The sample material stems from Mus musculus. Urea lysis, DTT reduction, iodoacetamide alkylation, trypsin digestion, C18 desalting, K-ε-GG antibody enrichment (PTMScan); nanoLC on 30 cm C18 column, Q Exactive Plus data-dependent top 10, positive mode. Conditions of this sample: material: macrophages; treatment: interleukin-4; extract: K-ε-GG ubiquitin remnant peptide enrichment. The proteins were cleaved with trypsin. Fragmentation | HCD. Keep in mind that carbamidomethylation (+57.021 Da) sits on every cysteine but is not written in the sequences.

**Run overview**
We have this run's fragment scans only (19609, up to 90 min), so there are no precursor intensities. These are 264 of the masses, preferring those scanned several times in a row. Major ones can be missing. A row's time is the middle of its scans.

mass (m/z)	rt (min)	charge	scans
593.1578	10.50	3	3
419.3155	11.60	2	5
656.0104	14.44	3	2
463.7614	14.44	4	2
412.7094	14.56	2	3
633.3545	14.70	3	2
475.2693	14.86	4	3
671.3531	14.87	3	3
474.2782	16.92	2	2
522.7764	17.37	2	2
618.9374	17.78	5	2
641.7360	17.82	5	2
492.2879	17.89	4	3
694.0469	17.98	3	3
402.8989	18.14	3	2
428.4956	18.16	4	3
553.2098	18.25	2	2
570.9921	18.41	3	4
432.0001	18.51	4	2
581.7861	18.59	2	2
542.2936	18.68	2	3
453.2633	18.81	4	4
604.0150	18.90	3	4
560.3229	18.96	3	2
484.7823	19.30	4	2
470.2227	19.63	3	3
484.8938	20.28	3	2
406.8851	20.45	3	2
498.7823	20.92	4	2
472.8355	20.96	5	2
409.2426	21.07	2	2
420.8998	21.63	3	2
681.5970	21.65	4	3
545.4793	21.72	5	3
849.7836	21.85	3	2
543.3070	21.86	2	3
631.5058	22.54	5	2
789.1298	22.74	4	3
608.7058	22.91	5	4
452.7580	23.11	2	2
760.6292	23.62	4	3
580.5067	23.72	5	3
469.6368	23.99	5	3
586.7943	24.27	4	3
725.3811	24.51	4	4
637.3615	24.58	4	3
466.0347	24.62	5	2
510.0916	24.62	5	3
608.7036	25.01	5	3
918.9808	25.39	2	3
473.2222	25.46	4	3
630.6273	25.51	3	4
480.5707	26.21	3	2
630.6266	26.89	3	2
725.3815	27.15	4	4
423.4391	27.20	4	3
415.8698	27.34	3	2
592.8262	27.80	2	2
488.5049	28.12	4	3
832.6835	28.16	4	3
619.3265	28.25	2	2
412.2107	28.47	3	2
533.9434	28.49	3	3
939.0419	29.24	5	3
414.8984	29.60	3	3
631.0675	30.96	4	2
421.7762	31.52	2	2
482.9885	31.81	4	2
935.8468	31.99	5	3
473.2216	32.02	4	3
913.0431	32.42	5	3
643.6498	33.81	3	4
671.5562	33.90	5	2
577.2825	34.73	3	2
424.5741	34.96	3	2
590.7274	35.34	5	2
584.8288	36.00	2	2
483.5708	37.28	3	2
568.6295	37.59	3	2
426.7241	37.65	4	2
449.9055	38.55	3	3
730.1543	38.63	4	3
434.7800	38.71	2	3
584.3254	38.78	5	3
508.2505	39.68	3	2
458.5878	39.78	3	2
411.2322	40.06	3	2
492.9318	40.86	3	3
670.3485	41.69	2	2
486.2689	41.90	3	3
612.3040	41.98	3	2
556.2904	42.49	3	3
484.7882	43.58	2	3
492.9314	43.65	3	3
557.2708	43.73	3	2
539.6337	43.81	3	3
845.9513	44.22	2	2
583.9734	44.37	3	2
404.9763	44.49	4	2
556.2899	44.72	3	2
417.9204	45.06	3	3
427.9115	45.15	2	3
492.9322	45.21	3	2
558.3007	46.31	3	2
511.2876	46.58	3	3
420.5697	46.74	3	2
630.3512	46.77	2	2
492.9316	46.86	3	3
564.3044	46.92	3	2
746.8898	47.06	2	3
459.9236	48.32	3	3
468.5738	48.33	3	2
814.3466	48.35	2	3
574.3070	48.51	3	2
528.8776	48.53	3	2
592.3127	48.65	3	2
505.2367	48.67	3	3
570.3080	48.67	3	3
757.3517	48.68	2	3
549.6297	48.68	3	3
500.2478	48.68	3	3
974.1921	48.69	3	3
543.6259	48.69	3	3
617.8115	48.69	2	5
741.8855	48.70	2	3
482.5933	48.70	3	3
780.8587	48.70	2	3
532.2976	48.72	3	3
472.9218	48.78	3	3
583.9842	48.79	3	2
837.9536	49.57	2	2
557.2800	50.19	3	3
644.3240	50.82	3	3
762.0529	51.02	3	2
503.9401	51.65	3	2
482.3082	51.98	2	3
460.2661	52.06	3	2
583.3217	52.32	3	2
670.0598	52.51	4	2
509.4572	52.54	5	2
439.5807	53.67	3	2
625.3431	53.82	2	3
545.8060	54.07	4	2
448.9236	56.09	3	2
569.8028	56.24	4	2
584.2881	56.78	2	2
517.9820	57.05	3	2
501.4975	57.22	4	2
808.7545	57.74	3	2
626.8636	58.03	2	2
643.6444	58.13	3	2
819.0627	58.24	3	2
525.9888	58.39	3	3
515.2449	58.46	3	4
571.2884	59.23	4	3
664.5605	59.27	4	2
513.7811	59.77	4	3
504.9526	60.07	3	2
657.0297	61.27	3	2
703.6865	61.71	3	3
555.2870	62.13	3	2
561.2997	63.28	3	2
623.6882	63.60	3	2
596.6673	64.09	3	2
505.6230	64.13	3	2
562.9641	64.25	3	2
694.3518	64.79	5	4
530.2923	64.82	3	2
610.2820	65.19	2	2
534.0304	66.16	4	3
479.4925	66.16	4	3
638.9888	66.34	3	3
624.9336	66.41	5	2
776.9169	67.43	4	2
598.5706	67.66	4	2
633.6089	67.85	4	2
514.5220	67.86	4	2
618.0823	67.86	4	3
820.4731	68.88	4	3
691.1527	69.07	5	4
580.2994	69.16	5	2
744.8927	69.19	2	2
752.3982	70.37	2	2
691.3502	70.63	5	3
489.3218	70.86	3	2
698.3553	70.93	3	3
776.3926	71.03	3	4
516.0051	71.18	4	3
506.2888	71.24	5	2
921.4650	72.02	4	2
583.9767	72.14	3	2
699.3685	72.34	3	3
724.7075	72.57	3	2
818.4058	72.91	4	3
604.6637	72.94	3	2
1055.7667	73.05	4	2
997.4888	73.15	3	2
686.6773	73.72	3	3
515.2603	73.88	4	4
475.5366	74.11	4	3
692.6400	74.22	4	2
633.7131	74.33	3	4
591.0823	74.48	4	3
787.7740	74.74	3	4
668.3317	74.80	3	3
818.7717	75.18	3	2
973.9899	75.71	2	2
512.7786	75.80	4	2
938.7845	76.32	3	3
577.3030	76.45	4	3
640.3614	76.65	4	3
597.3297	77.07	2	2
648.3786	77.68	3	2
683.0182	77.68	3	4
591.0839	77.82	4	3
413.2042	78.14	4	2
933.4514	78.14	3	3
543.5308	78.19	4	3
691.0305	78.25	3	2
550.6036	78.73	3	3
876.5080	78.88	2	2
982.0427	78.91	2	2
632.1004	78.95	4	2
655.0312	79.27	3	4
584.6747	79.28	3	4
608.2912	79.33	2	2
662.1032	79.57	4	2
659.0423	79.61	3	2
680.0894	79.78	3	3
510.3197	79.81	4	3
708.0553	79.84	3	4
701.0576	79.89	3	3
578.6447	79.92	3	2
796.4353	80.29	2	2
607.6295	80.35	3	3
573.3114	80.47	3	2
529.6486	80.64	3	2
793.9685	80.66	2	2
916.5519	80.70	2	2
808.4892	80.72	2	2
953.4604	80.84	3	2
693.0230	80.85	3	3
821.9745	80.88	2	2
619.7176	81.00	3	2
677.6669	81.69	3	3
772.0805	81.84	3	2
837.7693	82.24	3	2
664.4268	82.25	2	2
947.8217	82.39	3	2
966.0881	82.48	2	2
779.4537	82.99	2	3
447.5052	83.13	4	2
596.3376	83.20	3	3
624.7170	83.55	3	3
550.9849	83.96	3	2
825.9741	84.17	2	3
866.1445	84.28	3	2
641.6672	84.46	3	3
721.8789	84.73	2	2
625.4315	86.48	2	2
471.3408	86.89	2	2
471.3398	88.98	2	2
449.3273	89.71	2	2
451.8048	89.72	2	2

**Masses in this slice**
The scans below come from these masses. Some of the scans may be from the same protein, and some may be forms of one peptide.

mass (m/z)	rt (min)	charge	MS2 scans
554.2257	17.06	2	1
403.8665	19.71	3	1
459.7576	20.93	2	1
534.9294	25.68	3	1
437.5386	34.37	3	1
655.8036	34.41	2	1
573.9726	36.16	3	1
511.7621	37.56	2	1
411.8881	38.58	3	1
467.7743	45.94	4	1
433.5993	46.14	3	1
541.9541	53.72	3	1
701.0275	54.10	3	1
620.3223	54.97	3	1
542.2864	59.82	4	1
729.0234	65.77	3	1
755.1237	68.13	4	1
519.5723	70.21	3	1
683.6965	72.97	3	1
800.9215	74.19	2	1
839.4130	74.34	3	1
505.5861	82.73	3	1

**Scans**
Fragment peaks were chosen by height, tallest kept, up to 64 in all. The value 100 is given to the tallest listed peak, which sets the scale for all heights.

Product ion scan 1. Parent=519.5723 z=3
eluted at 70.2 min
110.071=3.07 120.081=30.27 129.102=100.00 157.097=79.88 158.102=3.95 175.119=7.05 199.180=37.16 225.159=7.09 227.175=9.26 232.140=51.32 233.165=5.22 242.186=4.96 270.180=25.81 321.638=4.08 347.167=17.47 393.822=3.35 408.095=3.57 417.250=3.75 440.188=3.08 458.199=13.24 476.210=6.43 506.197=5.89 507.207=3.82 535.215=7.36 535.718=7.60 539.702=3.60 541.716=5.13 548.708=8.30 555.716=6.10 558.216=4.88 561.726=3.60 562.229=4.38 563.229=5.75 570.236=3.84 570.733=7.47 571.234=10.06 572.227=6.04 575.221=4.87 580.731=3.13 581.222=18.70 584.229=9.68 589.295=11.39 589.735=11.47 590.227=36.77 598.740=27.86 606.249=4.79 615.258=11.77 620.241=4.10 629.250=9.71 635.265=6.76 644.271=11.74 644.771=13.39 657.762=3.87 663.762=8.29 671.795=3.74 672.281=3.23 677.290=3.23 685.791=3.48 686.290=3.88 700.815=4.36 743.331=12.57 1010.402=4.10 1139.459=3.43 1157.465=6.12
Fragment matches: none
Assignment: unassigned

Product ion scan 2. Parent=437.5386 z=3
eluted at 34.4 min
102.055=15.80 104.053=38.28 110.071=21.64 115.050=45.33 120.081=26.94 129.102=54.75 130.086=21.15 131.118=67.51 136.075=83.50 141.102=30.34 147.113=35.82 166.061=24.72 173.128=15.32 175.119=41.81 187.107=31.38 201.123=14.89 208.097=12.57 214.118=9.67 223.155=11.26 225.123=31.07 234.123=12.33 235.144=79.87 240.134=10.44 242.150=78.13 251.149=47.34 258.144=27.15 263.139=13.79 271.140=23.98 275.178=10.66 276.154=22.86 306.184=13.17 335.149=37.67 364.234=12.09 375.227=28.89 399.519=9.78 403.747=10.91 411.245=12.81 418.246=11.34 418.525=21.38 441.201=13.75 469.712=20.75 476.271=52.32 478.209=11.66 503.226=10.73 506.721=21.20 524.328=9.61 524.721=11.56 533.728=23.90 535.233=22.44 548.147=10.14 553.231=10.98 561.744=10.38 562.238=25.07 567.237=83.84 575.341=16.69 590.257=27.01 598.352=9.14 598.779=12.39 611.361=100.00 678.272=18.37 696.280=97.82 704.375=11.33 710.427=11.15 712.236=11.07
Fragment matches: 175.119 = y1, 335.149 = y2, 567.237 = y4, 696.280 = y5, 469.712 = y6 2+, 535.233 = y7 2+, 242.150 = b2, 678.272 = y5-H2O, 590.257 = y8-H2O 2+, 225.123 = b2-NH3, 503.226 = internal MK(gg)E, 102.055 = immonium E, 104.053 = immonium M
Assignment: LQMK(gg)EMTCR
Est. probability: 0.99
From: Proteasome subunit alpha type-3 (Psma3, O70435)

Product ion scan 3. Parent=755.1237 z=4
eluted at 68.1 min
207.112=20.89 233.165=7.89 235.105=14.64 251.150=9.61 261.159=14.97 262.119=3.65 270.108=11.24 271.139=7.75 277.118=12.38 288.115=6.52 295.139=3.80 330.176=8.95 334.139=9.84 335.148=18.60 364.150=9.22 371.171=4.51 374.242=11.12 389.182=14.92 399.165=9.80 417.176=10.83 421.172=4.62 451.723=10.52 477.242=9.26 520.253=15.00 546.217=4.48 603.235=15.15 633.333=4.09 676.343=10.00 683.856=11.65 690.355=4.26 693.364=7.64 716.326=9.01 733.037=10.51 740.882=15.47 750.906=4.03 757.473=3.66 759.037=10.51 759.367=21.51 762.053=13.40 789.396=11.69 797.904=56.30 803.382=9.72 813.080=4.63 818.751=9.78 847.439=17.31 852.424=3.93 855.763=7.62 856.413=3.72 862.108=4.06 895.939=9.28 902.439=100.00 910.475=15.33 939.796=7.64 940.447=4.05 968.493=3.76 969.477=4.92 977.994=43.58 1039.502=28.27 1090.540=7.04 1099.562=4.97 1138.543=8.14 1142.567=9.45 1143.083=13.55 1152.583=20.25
Fragment matches: 335.148 = y2, 676.343 = y5, 902.439 = y7, 451.723 = y7 2+, 1039.502 = y8, 520.253 = y8 2+, 1152.583 = y9, 633.333 = y10 2+, 683.856 = y11 2+, 740.882 = y12 2+, 797.904 = y13 2+, 847.439 = y14 2+, 977.994 = y16 2+, 733.037 = y17 3+, 1142.567 = y18 2+, 762.053 = y18 3+, 818.751 = y20 3+, 939.796 = y23 3+, 288.115 = b3, 789.396 = y13-NH3 2+, 895.939 = y15-NH3 2+, 969.477 = y16-NH3 2+, 1090.540 = y17-NH3 2+, 270.108 = b3-H2O, 417.176 = b4-H2O, 546.217 = b5-H2O, 603.235 = b6-H2O, 716.326 = b7-H2O, 207.112 = internal SF-CO, 235.105 = internal SF, 251.150 = internal LH, 262.119 = internal FN, 277.118 = internal FE, 330.176 = internal SK(gg), 334.139 = internal FEG, 364.150 = internal SFE, 421.172 = internal SFEG, 477.242 = internal SK(gg)F
Assignment: EASFEGISK(gg)FNVNNTILHPEIVECR
Est. probability: 0.99
From: Xaa-Pro dipeptidase (Pepd, Q11136)

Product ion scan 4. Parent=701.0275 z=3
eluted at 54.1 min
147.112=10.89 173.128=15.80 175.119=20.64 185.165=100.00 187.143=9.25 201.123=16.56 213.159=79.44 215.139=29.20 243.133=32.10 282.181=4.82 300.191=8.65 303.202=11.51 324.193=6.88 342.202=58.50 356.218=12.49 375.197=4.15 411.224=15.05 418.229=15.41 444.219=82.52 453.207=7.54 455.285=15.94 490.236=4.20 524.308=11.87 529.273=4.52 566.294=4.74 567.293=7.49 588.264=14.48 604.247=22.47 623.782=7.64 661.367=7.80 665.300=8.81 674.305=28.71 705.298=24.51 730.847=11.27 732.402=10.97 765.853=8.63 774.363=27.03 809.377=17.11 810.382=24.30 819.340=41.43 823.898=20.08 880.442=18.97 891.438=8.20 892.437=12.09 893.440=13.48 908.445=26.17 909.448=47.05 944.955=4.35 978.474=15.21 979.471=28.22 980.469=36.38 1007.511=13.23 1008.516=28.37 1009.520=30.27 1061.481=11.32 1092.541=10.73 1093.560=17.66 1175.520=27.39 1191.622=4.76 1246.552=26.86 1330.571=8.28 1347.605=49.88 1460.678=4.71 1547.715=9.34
Fragment matches: 175.119 = y1, 444.219 = y4, 604.247 = y5, 705.298 = y6, 819.340 = y7, 1061.481 = y8, 1175.520 = y9, 588.264 = y9 2+, 1246.552 = y10, 623.782 = y10 2+, 1347.605 = y11, 674.305 = y11 2+, 1460.678 = y12, 730.847 = y12 2+, 1547.715 = y13, 774.363 = y13 2+, 823.898 = y14 2+, 880.442 = y15 2+, 944.955 = y16 2+, 213.159 = b2, 342.202 = b3, 455.285 = b4, 1330.571 = y11-NH3, 665.300 = y11-H2O 2+, 765.853 = y13-NH3 2+, 324.193 = b3-H2O, 185.165 = a2, 173.128 = internal SI-CO, 187.143 = internal IT-CO, 201.123 = internal SI, 215.139 = internal IT, 243.133 = internal LE, 282.181 = internal LVS-H2O, 300.191 = internal LVS, 356.218 = internal LEL, 529.273 = internal TANK(gg)
Assignment: VLELVSITANK(gg)NTCPGDR
Est. probability: 0.99
From: Serine hydroxymethyltransferase, mitochondrial (Shmt2, Q9CZN7)

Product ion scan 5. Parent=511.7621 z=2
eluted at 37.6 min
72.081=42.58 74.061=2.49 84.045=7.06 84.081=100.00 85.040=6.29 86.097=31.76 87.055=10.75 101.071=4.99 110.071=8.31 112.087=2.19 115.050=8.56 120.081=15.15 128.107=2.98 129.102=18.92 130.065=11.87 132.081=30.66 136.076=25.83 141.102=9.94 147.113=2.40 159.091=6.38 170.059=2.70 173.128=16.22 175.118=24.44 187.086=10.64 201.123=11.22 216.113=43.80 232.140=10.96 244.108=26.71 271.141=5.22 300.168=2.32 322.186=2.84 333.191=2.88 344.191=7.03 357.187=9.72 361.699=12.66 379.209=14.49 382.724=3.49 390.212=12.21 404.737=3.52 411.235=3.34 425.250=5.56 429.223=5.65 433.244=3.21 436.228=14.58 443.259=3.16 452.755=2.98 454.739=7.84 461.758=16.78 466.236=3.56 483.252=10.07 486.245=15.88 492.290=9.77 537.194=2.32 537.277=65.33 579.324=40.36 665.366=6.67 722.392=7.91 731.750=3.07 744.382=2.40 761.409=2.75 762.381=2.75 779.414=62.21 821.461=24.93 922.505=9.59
Fragment matches: 175.118 = y1, 322.186 = y2, 436.228 = y3, 537.277 = y4, 779.414 = y5, 390.212 = y5 2+, 483.252 = y6 2+, 244.108 = b2, 486.245 = b3, 761.409 = y5-H2O, 762.381 = y5-NH3, 216.113 = a2, 74.061 = immonium T, 87.055 = immonium N, 112.087 = immonium R-NH3, 120.081 = immonium F, 159.091 = immonium W
Assignment: GWK(gg)TNFR
Est. probability: 0.99
From: Interferon regulatory factor 7 (Irf7, P70434)

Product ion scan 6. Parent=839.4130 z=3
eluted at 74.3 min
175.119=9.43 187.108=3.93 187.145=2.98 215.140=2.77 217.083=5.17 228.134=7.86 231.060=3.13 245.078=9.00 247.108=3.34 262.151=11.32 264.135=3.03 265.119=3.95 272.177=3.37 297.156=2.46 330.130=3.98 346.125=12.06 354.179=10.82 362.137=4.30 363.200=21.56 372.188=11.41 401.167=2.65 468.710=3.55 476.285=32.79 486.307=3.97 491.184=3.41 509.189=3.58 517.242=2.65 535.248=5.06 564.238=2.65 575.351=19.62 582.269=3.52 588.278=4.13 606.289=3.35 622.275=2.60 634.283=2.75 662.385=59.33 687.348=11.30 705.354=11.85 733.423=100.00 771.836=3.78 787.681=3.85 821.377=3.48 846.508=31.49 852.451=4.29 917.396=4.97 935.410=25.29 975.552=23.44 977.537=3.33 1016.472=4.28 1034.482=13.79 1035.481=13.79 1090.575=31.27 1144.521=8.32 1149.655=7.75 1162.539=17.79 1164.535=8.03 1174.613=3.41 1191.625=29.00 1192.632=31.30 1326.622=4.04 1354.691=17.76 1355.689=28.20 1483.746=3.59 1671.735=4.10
Fragment matches: 175.119 = y1, 262.151 = y2, 363.200 = y3, 476.285 = y4, 575.351 = y5, 662.385 = y6, 733.423 = y7, 846.508 = y8, 975.552 = y9, 1090.575 = y10, 1191.625 = y11, 1354.691 = y12, 372.188 = b2, 535.248 = b3, 606.289 = b4, 705.354 = b5, 935.410 = b7, 1034.482 = b8, 1162.539 = b9, 354.179 = b2-H2O, 517.242 = b3-H2O, 588.278 = b4-H2O, 687.348 = b5-H2O, 917.396 = b7-H2O, 1016.472 = b8-H2O, 1144.521 = b9-H2O, 187.108 = internal SV, 187.145 = internal LT-CO, 215.140 = internal LT, 217.083 = internal TD, 228.134 = internal VQ, 231.060 = internal DD, 245.078 = internal DE, 247.108 = internal YT-H2O, 265.119 = internal YT, 330.130 = internal VDD, 346.125 = internal TDE, 401.167 = internal AVDD, 509.189 = internal YTDE, 1035.481 = b8 isotope, 1192.632 = y11 isotope, 1355.689 = y12 isotope
Assignment: EK(gg)YAVDDVQYTDEIASVLTSR
Est. probability: 0.99
From: Xaa-Pro dipeptidase (Pepd, Q11136)

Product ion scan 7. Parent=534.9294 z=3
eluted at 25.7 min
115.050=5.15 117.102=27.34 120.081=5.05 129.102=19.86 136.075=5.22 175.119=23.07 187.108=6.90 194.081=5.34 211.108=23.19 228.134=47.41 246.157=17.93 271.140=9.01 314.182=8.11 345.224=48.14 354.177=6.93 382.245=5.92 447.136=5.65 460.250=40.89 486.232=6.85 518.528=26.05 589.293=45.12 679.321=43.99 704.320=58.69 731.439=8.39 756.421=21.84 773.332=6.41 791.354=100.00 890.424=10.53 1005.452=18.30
Fragment matches: 175.119 = y1, 246.157 = y2, 345.224 = y3, 460.250 = y4, 589.293 = y5, 704.320 = y6, 791.354 = y7, 890.424 = y8, 1005.452 = y9, 228.134 = b2, 679.321 = b11 2+, 773.332 = y7-H2O, 211.108 = b2-NH3, 187.108 = internal VS, 447.136 = internal SDED, 486.232 = internal QK(gg)D
Assignment: VQQK(gg)DVSDEDVAR
Est. probability: 0.99
From: Vacuolar protein sorting-associated protein 16 homolog (Vps16, G3X8X7)

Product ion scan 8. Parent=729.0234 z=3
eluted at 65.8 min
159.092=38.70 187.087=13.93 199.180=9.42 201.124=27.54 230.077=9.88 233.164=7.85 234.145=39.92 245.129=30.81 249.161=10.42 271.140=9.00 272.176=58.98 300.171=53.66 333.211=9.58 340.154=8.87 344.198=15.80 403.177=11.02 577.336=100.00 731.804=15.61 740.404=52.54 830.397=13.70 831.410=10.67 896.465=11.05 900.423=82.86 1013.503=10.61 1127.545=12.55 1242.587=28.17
Fragment matches: 234.145 = y2, 333.211 = y3, 577.336 = y5, 740.404 = y6, 900.423 = y7, 1013.503 = y8, 1127.545 = y9, 1242.587 = y10, 300.171 = b2, 830.397 = b5, 272.176 = a2, 230.077 = internal DN, 245.129 = internal PF, 344.198 = internal PFV, 403.177 = internal CK(gg), 159.092 = immonium W
Assignment: IWCK(gg)QIDNLCYPFVSK
Est. probability: 0.99
From: Plasmacytoid dendritic cell-specific receptor (Trem4, Q8BNV8)

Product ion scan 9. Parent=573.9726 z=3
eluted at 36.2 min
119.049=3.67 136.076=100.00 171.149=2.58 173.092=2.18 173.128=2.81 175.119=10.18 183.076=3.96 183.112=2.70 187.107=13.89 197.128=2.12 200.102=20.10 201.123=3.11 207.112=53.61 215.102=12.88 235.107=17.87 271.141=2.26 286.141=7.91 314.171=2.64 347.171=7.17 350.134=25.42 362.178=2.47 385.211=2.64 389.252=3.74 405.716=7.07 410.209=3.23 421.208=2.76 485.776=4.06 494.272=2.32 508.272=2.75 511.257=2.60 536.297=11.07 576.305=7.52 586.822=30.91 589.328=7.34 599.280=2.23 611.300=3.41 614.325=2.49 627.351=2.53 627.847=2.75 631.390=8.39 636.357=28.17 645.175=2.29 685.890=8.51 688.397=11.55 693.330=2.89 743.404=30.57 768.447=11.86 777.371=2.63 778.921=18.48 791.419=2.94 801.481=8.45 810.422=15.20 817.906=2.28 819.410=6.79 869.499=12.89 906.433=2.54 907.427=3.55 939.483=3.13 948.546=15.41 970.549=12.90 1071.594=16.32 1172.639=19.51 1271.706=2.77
Fragment matches: 175.119 = y1, 389.252 = y3, 631.390 = y4, 768.447 = y5, 869.499 = y6, 970.549 = y7, 485.776 = y7 2+, 1071.594 = y8, 536.297 = y8 2+, 1172.639 = y9, 586.822 = y9 2+, 1271.706 = y10, 636.357 = y10 2+, 685.890 = y11 2+, 743.404 = y12 2+, 778.921 = y13 2+, 235.107 = b2, 350.134 = b3, 627.351 = y10-H2O 2+, 627.847 = y10-NH3 2+, 207.112 = a2, 173.128 = internal VT-CO, 183.112 = internal VT-H2O, 187.107 = internal DV-CO, 201.123 = internal VT, 215.102 = internal DV, 286.141 = internal ADV, 314.171 = internal DVV, 385.211 = internal ADVV, 136.076 = immonium Y
Assignment: YADVVTTTTHK(gg)TLR
Est. probability: 0.99
From: Serine hydroxymethyltransferase, mitochondrial (Shmt2, Q9CZN7)

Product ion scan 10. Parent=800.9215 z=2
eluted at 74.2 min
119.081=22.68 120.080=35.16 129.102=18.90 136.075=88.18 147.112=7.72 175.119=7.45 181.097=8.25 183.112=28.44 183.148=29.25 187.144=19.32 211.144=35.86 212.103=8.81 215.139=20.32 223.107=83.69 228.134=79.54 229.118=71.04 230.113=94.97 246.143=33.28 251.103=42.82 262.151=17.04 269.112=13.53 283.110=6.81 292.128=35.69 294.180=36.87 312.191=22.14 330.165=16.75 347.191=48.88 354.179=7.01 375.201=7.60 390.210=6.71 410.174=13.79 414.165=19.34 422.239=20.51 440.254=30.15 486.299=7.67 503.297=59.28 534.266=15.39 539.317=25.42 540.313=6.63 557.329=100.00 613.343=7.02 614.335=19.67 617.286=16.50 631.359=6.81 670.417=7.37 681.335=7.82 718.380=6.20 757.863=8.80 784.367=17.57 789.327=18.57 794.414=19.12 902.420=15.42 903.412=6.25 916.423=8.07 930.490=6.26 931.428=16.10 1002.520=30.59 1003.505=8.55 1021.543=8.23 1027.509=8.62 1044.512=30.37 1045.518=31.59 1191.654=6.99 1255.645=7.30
Fragment matches: 246.143 = y2, 347.191 = y3, 557.329 = y5, 670.417 = y6, 251.103 = b2, 414.165 = b3, 784.367 = b5, 931.428 = b6, 1044.512 = b7, 228.134 = y2-H2O, 229.118 = y2-NH3, 330.165 = y3-NH3, 539.317 = y5-H2O, 223.107 = a2, 183.148 = internal LP-CO, 187.144 = internal LT-CO, 211.144 = internal LP, 212.103 = internal TQ-H2O, 215.139 = internal LT, 230.113 = internal TQ, 292.128 = internal YQ, 294.180 = internal PLT-H2O, 312.191 = internal PLT, 390.210 = internal K(gg)F, 503.297 = internal K(gg)FL, 534.266 = internal YQK(gg), 631.359 = internal QK(gg)FL, 681.335 = internal YQK(gg)F, 120.080 = immonium F, 136.075 = immonium Y, 1045.518 = b7 isotope
Assignment: SYYQK(gg)FLPLTQV
Est. probability: 0.99
From: Dynactin subunit 5 (Dctn5, Q9QZB9)

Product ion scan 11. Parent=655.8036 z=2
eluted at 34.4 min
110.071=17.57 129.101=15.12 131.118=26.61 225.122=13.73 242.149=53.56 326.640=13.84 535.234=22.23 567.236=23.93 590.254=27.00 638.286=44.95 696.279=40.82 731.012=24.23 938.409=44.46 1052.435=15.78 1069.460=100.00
Same neutral mass as scan 2, in a different charge state and at about the same time. The peaks in common include scan 2's b2, y4, y5 and y7 2+.
Fragment matches: 567.236 = y4, 696.279 = y5, 938.409 = y6, 1069.460 = y7, 535.234 = y7 2+, 242.149 = b2, 1052.435 = y7-NH3, 590.254 = y8-H2O 2+, 225.122 = b2-NH3
Assignment: LQMK(gg)EMTCR
Est. probability: 0.99
From: Proteasome subunit alpha type-3 (Psma3, O70435)

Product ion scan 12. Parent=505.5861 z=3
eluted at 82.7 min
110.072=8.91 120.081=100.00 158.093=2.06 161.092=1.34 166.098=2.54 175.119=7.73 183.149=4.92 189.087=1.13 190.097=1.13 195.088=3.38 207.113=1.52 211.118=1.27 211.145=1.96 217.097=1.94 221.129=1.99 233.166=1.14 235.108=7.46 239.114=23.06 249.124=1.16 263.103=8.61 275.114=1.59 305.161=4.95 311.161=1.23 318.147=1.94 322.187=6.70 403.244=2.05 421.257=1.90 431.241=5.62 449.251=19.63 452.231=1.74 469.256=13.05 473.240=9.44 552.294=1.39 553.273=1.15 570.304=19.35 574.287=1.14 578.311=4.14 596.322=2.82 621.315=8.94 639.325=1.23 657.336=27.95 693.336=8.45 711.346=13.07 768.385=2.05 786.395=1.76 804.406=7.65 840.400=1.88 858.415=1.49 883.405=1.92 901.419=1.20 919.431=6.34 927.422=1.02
Fragment matches: 175.119 = y1, 322.187 = y2, 469.256 = y3, 570.304 = y4, 657.336 = y5, 804.406 = y6, 919.431 = y7, 239.114 = b2, 449.251 = b4, 596.322 = b5, 711.346 = b6, 858.415 = b7, 158.093 = y1-NH3, 305.161 = y2-NH3, 452.231 = y3-NH3, 552.294 = y4-H2O, 553.273 = y4-NH3, 639.325 = y5-H2O, 786.395 = y6-H2O, 901.419 = y7-H2O, 431.241 = b4-H2O, 578.311 = b5-H2O, 693.336 = b6-H2O, 840.400 = b7-H2O, 211.118 = a2, 421.257 = a4, 161.092 = internal ST-CO, 183.149 = internal PI-CO, 189.087 = internal ST, 207.113 = internal FS-CO, 211.145 = internal PI, 217.097 = internal FS-H2O, 221.129 = internal TF-CO, 235.108 = internal FS, 249.124 = internal TF, 263.103 = internal FD, 473.240 = internal PIFD, 110.072 = immonium H, 120.081 = immonium F
Assignment: HTPIFDFSTFFR
Est. probability: 0.99
From: Interferon regulatory factor 7 (Irf7, P70434)

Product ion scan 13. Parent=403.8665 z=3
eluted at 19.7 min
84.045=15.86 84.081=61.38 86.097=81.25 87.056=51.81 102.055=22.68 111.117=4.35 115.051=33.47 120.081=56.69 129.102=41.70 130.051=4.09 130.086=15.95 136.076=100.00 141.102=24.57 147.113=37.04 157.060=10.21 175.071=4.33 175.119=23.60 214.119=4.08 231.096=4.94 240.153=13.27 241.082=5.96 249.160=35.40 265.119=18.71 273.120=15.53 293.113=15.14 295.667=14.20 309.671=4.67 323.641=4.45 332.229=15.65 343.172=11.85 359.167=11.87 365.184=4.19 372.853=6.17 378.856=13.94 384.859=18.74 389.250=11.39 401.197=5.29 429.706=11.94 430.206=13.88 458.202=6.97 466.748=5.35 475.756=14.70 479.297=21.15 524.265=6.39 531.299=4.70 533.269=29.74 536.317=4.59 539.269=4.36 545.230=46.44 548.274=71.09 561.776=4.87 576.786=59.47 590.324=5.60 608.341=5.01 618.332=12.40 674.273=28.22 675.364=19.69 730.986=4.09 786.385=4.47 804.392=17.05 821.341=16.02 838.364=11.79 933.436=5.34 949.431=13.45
Fragment matches: 175.119 = y1, 531.299 = y3, 618.332 = y4, 309.671 = y4 2+, 804.392 = y6, 933.436 = y7, 786.385 = y6-H2O, 249.160 = a2, 84.045 = immonium E-H2O, 86.097 = immonium L/I, 87.056 = immonium N, 102.055 = immonium E, 136.076 = immonium Y
Assignment: LYEEGSNK(gg)R
Est. probability: 0.99
From: Proteasome subunit alpha type-3 (Psma3, O70435)

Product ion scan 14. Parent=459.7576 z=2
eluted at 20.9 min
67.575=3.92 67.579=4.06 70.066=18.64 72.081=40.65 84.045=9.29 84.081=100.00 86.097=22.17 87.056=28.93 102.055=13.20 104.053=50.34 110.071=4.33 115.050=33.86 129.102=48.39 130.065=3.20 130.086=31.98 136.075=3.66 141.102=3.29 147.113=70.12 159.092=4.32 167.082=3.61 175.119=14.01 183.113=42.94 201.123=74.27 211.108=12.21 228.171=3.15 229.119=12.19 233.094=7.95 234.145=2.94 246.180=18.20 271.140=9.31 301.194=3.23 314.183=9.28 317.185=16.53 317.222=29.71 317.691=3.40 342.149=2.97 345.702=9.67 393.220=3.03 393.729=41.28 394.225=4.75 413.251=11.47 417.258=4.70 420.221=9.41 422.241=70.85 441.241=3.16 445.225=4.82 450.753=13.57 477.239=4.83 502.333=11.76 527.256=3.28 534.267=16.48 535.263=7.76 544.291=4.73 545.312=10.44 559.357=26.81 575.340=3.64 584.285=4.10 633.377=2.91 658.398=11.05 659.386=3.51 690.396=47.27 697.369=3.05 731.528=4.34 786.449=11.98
Fragment matches: 147.113 = y1, 246.180 = y2, 317.222 = y3, 559.357 = y4, 690.396 = y5, 345.702 = y5 2+, 229.119 = b2, 129.102 = y1-H2O, 130.086 = y1-NH3, 228.171 = y2-H2O, 211.108 = b2-H2O, 342.149 = b3-H2O, 584.285 = b4-H2O, 102.055 = a1, 201.123 = a2, 450.753 = parent-H2O 2+, 314.183 = internal K(gg)A, 413.251 = internal K(gg)AV, 445.225 = internal MK(gg)A, 544.291 = internal VMK(gg)A, 72.081 = immonium V, 84.045 = immonium E-H2O, 84.081 = immonium K-NH3, 104.053 = immonium M
Assignment: EVMK(gg)AVK
Est. probability: 0.90
From: Xaa-Pro dipeptidase (Pepd, Q11136) (or a close relative)

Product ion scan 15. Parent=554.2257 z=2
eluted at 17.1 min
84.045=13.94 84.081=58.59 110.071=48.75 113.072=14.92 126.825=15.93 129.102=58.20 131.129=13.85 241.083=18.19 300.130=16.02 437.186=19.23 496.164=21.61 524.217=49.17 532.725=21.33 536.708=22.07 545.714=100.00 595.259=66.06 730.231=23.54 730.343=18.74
Fragment matches: none
Assignment: no confident match

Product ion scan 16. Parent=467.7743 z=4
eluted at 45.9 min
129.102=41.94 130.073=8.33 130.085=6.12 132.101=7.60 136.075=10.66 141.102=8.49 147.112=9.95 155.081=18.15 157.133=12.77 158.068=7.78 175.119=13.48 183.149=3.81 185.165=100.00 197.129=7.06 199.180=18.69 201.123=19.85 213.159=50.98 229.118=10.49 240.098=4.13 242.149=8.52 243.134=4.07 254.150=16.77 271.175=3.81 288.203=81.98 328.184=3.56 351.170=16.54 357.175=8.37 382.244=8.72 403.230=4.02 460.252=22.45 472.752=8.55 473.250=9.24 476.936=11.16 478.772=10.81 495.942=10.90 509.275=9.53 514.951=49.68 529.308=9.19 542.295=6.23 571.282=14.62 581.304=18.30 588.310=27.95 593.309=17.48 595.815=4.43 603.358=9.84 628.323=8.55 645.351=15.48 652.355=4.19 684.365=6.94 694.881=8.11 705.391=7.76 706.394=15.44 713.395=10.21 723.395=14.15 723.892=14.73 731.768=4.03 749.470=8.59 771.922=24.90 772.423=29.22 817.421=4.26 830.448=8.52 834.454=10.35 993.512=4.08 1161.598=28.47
Fragment matches: 175.119 = y1, 288.203 = y2, 403.230 = y3, 460.252 = y4, 588.310 = y5, 830.448 = y6, 993.512 = y7, 1161.598 = y9, 581.304 = y9 2+, 645.351 = y10 2+, 694.881 = y11 2+, 723.395 = y12 2+, 771.922 = y13 2+, 514.951 = y13 3+, 213.159 = b2, 271.175 = y2-NH3, 571.282 = y5-NH3, 185.165 = a2, 155.081 = internal PG, 201.123 = internal DL-CO, 229.118 = internal DL, 254.150 = internal PGV, 382.244 = internal PGVK, 136.075 = immonium Y, 723.892 = y12 2+ isotope, 772.423 = y13 2+ isotope
Assignment: VLLPGVKPAYK(gg)QGDLR
Est. probability: 0.99
From: Unconventional myosin-VIIa (Myo7a, P97479)

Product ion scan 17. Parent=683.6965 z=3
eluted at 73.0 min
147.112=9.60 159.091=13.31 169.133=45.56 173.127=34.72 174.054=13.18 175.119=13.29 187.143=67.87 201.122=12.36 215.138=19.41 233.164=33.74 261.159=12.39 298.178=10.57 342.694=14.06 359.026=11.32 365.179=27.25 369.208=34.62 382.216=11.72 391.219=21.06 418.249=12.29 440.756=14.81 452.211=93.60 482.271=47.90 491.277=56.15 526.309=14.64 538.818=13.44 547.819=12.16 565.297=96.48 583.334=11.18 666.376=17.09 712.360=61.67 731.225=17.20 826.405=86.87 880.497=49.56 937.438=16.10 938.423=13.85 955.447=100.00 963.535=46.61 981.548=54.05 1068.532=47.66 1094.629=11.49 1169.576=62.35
Fragment matches: 147.112 = y1, 365.179 = y2, 452.211 = y3, 565.297 = y4, 712.360 = y5, 826.405 = y6, 955.447 = y7, 1068.532 = y8, 1169.576 = y9, 526.309 = b4, 583.334 = b5, 342.694 = b6 2+, 391.219 = b7 2+, 880.497 = b8, 440.756 = b8 2+, 981.548 = b9, 491.277 = b9 2+, 1094.629 = b10, 547.819 = b10 2+, 937.438 = y7-H2O, 938.423 = y7-NH3, 666.376 = b6-H2O, 382.216 = b7-H2O 2+, 963.535 = b9-H2O, 482.271 = b9-H2O 2+, 538.818 = b10-H2O 2+, 173.127 = internal VT-CO, 187.143 = internal TI-CO, 201.122 = internal VT, 215.138 = internal TI, 233.164 = internal LF-CO, 261.159 = internal LF, 159.091 = immonium W
Assignment: KLFHGTPVTIENFLSW(diox)K
Est. probability: 0.90
From: RWD domain-containing protein 1 (Rwdd1, Q9CQK7)

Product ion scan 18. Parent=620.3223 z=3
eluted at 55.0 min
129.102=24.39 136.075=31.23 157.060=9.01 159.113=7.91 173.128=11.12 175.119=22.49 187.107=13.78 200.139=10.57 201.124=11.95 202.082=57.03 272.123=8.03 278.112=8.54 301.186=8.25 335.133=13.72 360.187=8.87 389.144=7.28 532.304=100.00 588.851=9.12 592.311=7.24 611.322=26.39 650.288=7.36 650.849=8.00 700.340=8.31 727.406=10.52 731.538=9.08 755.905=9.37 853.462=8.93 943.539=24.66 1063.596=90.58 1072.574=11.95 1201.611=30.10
Fragment matches: 175.119 = y1, 611.322 = y5, 853.462 = y6, 1063.596 = y8, 532.304 = y8 2+, 588.851 = y9 2+, 727.406 = y11 2+, 755.905 = y12 2+, 202.082 = b2, 389.144 = b4-NH3, 278.112 = internal YN, 335.133 = internal GYN, 136.075 = immonium Y
Assignment: SNFGYNIPLK(gg)HLADR
Est. probability: 0.99
From: Proteasome subunit alpha type-3 (Psma3, O70435)

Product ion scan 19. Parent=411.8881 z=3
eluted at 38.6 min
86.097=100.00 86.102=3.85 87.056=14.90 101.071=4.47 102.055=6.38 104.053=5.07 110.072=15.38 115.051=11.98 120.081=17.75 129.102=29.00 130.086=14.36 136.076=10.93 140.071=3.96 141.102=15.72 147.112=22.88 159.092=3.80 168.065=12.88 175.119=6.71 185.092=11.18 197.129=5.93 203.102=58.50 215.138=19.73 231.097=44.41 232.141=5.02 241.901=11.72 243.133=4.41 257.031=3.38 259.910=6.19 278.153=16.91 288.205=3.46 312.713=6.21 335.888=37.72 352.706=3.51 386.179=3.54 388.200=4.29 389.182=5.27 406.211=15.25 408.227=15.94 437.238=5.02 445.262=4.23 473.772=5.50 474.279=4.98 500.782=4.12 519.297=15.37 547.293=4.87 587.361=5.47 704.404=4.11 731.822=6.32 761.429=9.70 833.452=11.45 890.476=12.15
Fragment matches: 147.112 = y1, 278.153 = y2, 406.211 = y3, 519.297 = y4, 761.429 = y5, 890.476 = y6, 231.097 = b2, 129.102 = y1-H2O, 130.086 = y1-NH3, 388.200 = y3-H2O, 389.182 = y3-NH3, 203.102 = a2, 215.138 = internal EI-CO, 243.133 = internal EI, 86.097 = immonium L/I, 101.071 = immonium Q, 102.055 = immonium E, 104.053 = immonium M
Assignment: TEIEK(gg)LQMK
Est. probability: 0.99
From: Proteasome subunit alpha type-3 (Psma3, O70435)

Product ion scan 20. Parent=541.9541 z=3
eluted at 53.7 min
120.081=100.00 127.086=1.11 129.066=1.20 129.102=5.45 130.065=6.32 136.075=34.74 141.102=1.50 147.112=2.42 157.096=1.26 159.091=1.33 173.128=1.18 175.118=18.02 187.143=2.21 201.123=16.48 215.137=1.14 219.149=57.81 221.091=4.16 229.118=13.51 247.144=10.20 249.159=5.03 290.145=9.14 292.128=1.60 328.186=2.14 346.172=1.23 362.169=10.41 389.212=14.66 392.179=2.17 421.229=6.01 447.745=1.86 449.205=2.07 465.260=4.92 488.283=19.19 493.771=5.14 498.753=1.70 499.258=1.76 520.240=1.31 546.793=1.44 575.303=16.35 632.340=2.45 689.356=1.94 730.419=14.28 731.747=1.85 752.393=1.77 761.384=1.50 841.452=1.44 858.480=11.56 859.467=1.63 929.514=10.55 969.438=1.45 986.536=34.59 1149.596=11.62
Fragment matches: 175.118 = y1, 290.145 = y2, 389.212 = y3, 488.283 = y4, 730.419 = y5, 858.480 = y6, 929.514 = y7, 465.260 = y7 2+, 986.536 = y8, 493.771 = y8 2+, 1149.596 = y9, 575.303 = y9 2+, 689.356 = y11 2+, 247.144 = b2, 362.169 = b3, 841.452 = y6-NH3, 421.229 = y6-NH3 2+, 219.149 = a2, 129.066 = internal GA, 201.123 = internal DL-CO, 221.091 = internal YG, 229.118 = internal DL, 292.128 = internal YGA, 328.186 = internal VDL, 392.179 = internal DLY, 449.205 = internal DLYG, 499.258 = internal GAQK(gg), 120.081 = immonium F, 136.075 = immonium Y
Assignment: FVDLYGAQK(gg)VVDR
Est. probability: 0.99
From: Trifunctional enzyme subunit alpha, mitochondrial (Hadha, Q8BMS1)

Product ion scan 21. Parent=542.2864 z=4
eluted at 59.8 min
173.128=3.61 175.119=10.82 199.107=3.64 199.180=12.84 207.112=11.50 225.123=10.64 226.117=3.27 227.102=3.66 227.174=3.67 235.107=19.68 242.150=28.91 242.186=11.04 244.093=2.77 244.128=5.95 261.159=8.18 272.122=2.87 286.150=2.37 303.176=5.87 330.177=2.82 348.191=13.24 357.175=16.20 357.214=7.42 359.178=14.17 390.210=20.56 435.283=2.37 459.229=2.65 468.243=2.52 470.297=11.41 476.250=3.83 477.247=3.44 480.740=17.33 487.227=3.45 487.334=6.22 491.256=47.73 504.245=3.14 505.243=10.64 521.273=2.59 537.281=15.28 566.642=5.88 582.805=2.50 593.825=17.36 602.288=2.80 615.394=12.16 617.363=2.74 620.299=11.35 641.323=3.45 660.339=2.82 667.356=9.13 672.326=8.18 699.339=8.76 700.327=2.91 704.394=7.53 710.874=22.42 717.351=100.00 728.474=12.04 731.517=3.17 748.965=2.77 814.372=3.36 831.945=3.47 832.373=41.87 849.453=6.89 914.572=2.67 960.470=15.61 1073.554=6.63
Fragment matches: 175.119 = y1, 303.176 = y2, 390.210 = y3, 491.256 = y4, 620.299 = y5, 717.351 = y6, 359.178 = y6 2+, 832.373 = y7, 960.470 = y8, 480.740 = y8 2+, 1073.554 = y9, 537.281 = y9 2+, 593.825 = y10 2+, 667.356 = y11 2+, 710.874 = y12 2+, 831.945 = y13 2+, 242.150 = b2, 357.175 = b3, 504.245 = b4, 286.150 = y2-NH3, 602.288 = y5-H2O, 699.339 = y6-H2O, 700.327 = y6-NH3, 814.372 = y7-H2O, 225.123 = b2-NH3, 476.250 = a4, 199.107 = internal PE-CO, 199.180 = internal LL-CO, 207.112 = internal SF-CO, 227.102 = internal PE, 227.174 = internal LL, 235.107 = internal SF, 242.186 = internal LK, 244.093 = internal QD, 244.128 = internal KD, 261.159 = internal FL, 330.177 = internal K(gg)S, 348.191 = internal SFL, 357.214 = internal LKD, 470.297 = internal LLKD, 477.247 = internal FK(gg)S, 505.243 = internal DFK(gg)
Assignment: LQDFK(gg)SFLLKDPETSQR
Est. probability: 0.99
From: Serine hydroxymethyltransferase, mitochondrial (Shmt2, Q9CZN7)

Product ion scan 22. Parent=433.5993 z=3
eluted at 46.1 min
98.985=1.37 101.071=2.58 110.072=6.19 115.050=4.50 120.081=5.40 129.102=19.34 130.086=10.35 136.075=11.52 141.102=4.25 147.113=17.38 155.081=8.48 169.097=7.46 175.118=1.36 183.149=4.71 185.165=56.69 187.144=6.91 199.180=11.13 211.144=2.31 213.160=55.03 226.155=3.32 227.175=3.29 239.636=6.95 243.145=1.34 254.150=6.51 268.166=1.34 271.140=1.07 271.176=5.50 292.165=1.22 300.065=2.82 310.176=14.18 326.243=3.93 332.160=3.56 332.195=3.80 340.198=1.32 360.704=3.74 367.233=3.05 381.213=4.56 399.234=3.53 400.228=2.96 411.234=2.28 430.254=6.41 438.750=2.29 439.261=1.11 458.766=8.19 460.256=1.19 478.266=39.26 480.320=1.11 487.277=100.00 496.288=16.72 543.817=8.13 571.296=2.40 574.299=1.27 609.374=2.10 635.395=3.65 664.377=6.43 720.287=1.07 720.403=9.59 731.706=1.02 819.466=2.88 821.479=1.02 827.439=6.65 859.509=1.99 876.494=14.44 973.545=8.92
Compared with scan 16, this peptide measures about 569.29 Da lighter. The peaks in common include that scan's b2. Shifted by that mass, divided by the ion's charge: that scan's y10 2+ to 360.704 (y5 2+ here), y12 2+ to 438.750 (y7 2+ here), y13 2+ to 487.277 (y8 2+ here).
Fragment matches: 147.113 = y1, 310.176 = y2, 381.213 = y3, 478.266 = y4, 239.636 = y4 2+, 720.403 = y5, 360.704 = y5 2+, 819.466 = y6, 876.494 = y7, 438.750 = y7 2+, 973.545 = y8, 487.277 = y8 2+, 543.817 = y9 2+, 213.160 = b2, 326.243 = b3, 480.320 = b5, 129.102 = y1-H2O, 130.086 = y1-NH3, 292.165 = y2-H2O, 460.256 = y4-H2O, 185.165 = a2, 141.102 = internal PA-CO, 155.081 = internal PG, 169.097 = internal PA, 183.149 = internal LP-CO, 199.180 = internal LL-CO, 211.144 = internal LP, 227.175 = internal LL, 254.150 = internal PGV, 268.166 = internal LPG, 332.160 = internal PAY, 340.198 = internal K(gg)P, 367.233 = internal LPGV, 399.234 = internal GVK(gg), 411.234 = internal K(gg)PA, 496.288 = internal PGVK(gg), 574.299 = internal K(gg)PAY, 664.377 = internal PGVK(gg)PA, 136.075 = immonium Y
Assignment: VLLPGVK(gg)PAYK
Est. probability: 0.99
From: Unconventional myosin-VIIa (Myo7a, P97479)

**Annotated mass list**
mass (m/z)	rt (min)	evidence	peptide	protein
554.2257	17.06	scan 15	no label	-
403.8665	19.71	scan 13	LYEEGSNK(gg)R	Psma3
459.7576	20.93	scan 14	EVMK(gg)AVK	Pepd (or a close relative)
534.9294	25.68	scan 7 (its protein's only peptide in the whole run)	VQQK(gg)DVSDEDVAR	Vps16 (rests on one peptide)
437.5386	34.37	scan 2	LQMK(gg)EMTCR	Psma3
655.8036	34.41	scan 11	LQMK(gg)EMTCR	Psma3
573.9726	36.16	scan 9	YADVVTTTTHK(gg)TLR	Shmt2
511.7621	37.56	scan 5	GWK(gg)TNFR	Irf7
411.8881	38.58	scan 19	TEIEK(gg)LQMK	Psma3
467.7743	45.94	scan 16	VLLPGVKPAYK(gg)QGDLR	Myo7a
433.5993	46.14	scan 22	VLLPGVK(gg)PAYK	Myo7a
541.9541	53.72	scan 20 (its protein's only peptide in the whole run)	FVDLYGAQK(gg)VVDR	Hadha (rests on one peptide)
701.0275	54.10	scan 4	VLELVSITANK(gg)NTCPGDR	Shmt2
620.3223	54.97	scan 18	SNFGYNIPLK(gg)HLADR	Psma3
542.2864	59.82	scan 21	LQDFK(gg)SFLLKDPETSQR	Shmt2
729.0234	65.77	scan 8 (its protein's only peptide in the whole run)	IWCK(gg)QIDNLCYPFVSK	Trem4 (rests on one peptide)
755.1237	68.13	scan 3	EASFEGISK(gg)FNVNNTILHPEIVECR	Pepd
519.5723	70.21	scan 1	no label	-
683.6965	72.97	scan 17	KLFHGTPVTIENFLSW(diox)K	Rwdd1
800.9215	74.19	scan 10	SYYQK(gg)FLPLTQV	Dctn5
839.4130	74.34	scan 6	EK(gg)YAVDDVQYTDEIASVLTSR	Pepd
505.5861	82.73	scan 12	HTPIFDFSTFFR	Irf7

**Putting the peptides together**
- Scans 2, 11, 13, 18 and 19: 4 peptides of Proteasome subunit alpha type-3 (Psma3, O70435). These scans cover residues 58-66, 101-115 and 175-188 of its 255 residues.
- Scans 3, 6 and 14: 3 peptides of Xaa-Pro dipeptidase (Pepd, Q11136). These scans cover residues 119-139, 160-184 and 208-214 of its 493 residues. 1 of the peptides could also come from a close relative.
- Scans 4, 9 and 21: 3 peptides of Serine hydroxymethyltransferase, mitochondrial (Shmt2, Q9CZN7). These scans cover residues 270-283, 399-416 and 465-481 of its 504 residues.
- Scans 5 and 12: 2 peptides of Interferon regulatory factor 7 (Irf7, P70434). These scans cover residues 90-96 and 355-366 of its 457 residues.
- Scans 16 and 22: 2 peptides of Unconventional myosin-VIIa (Myo7a, P97479). These scans cover residues 687-702 of its 2215 residues.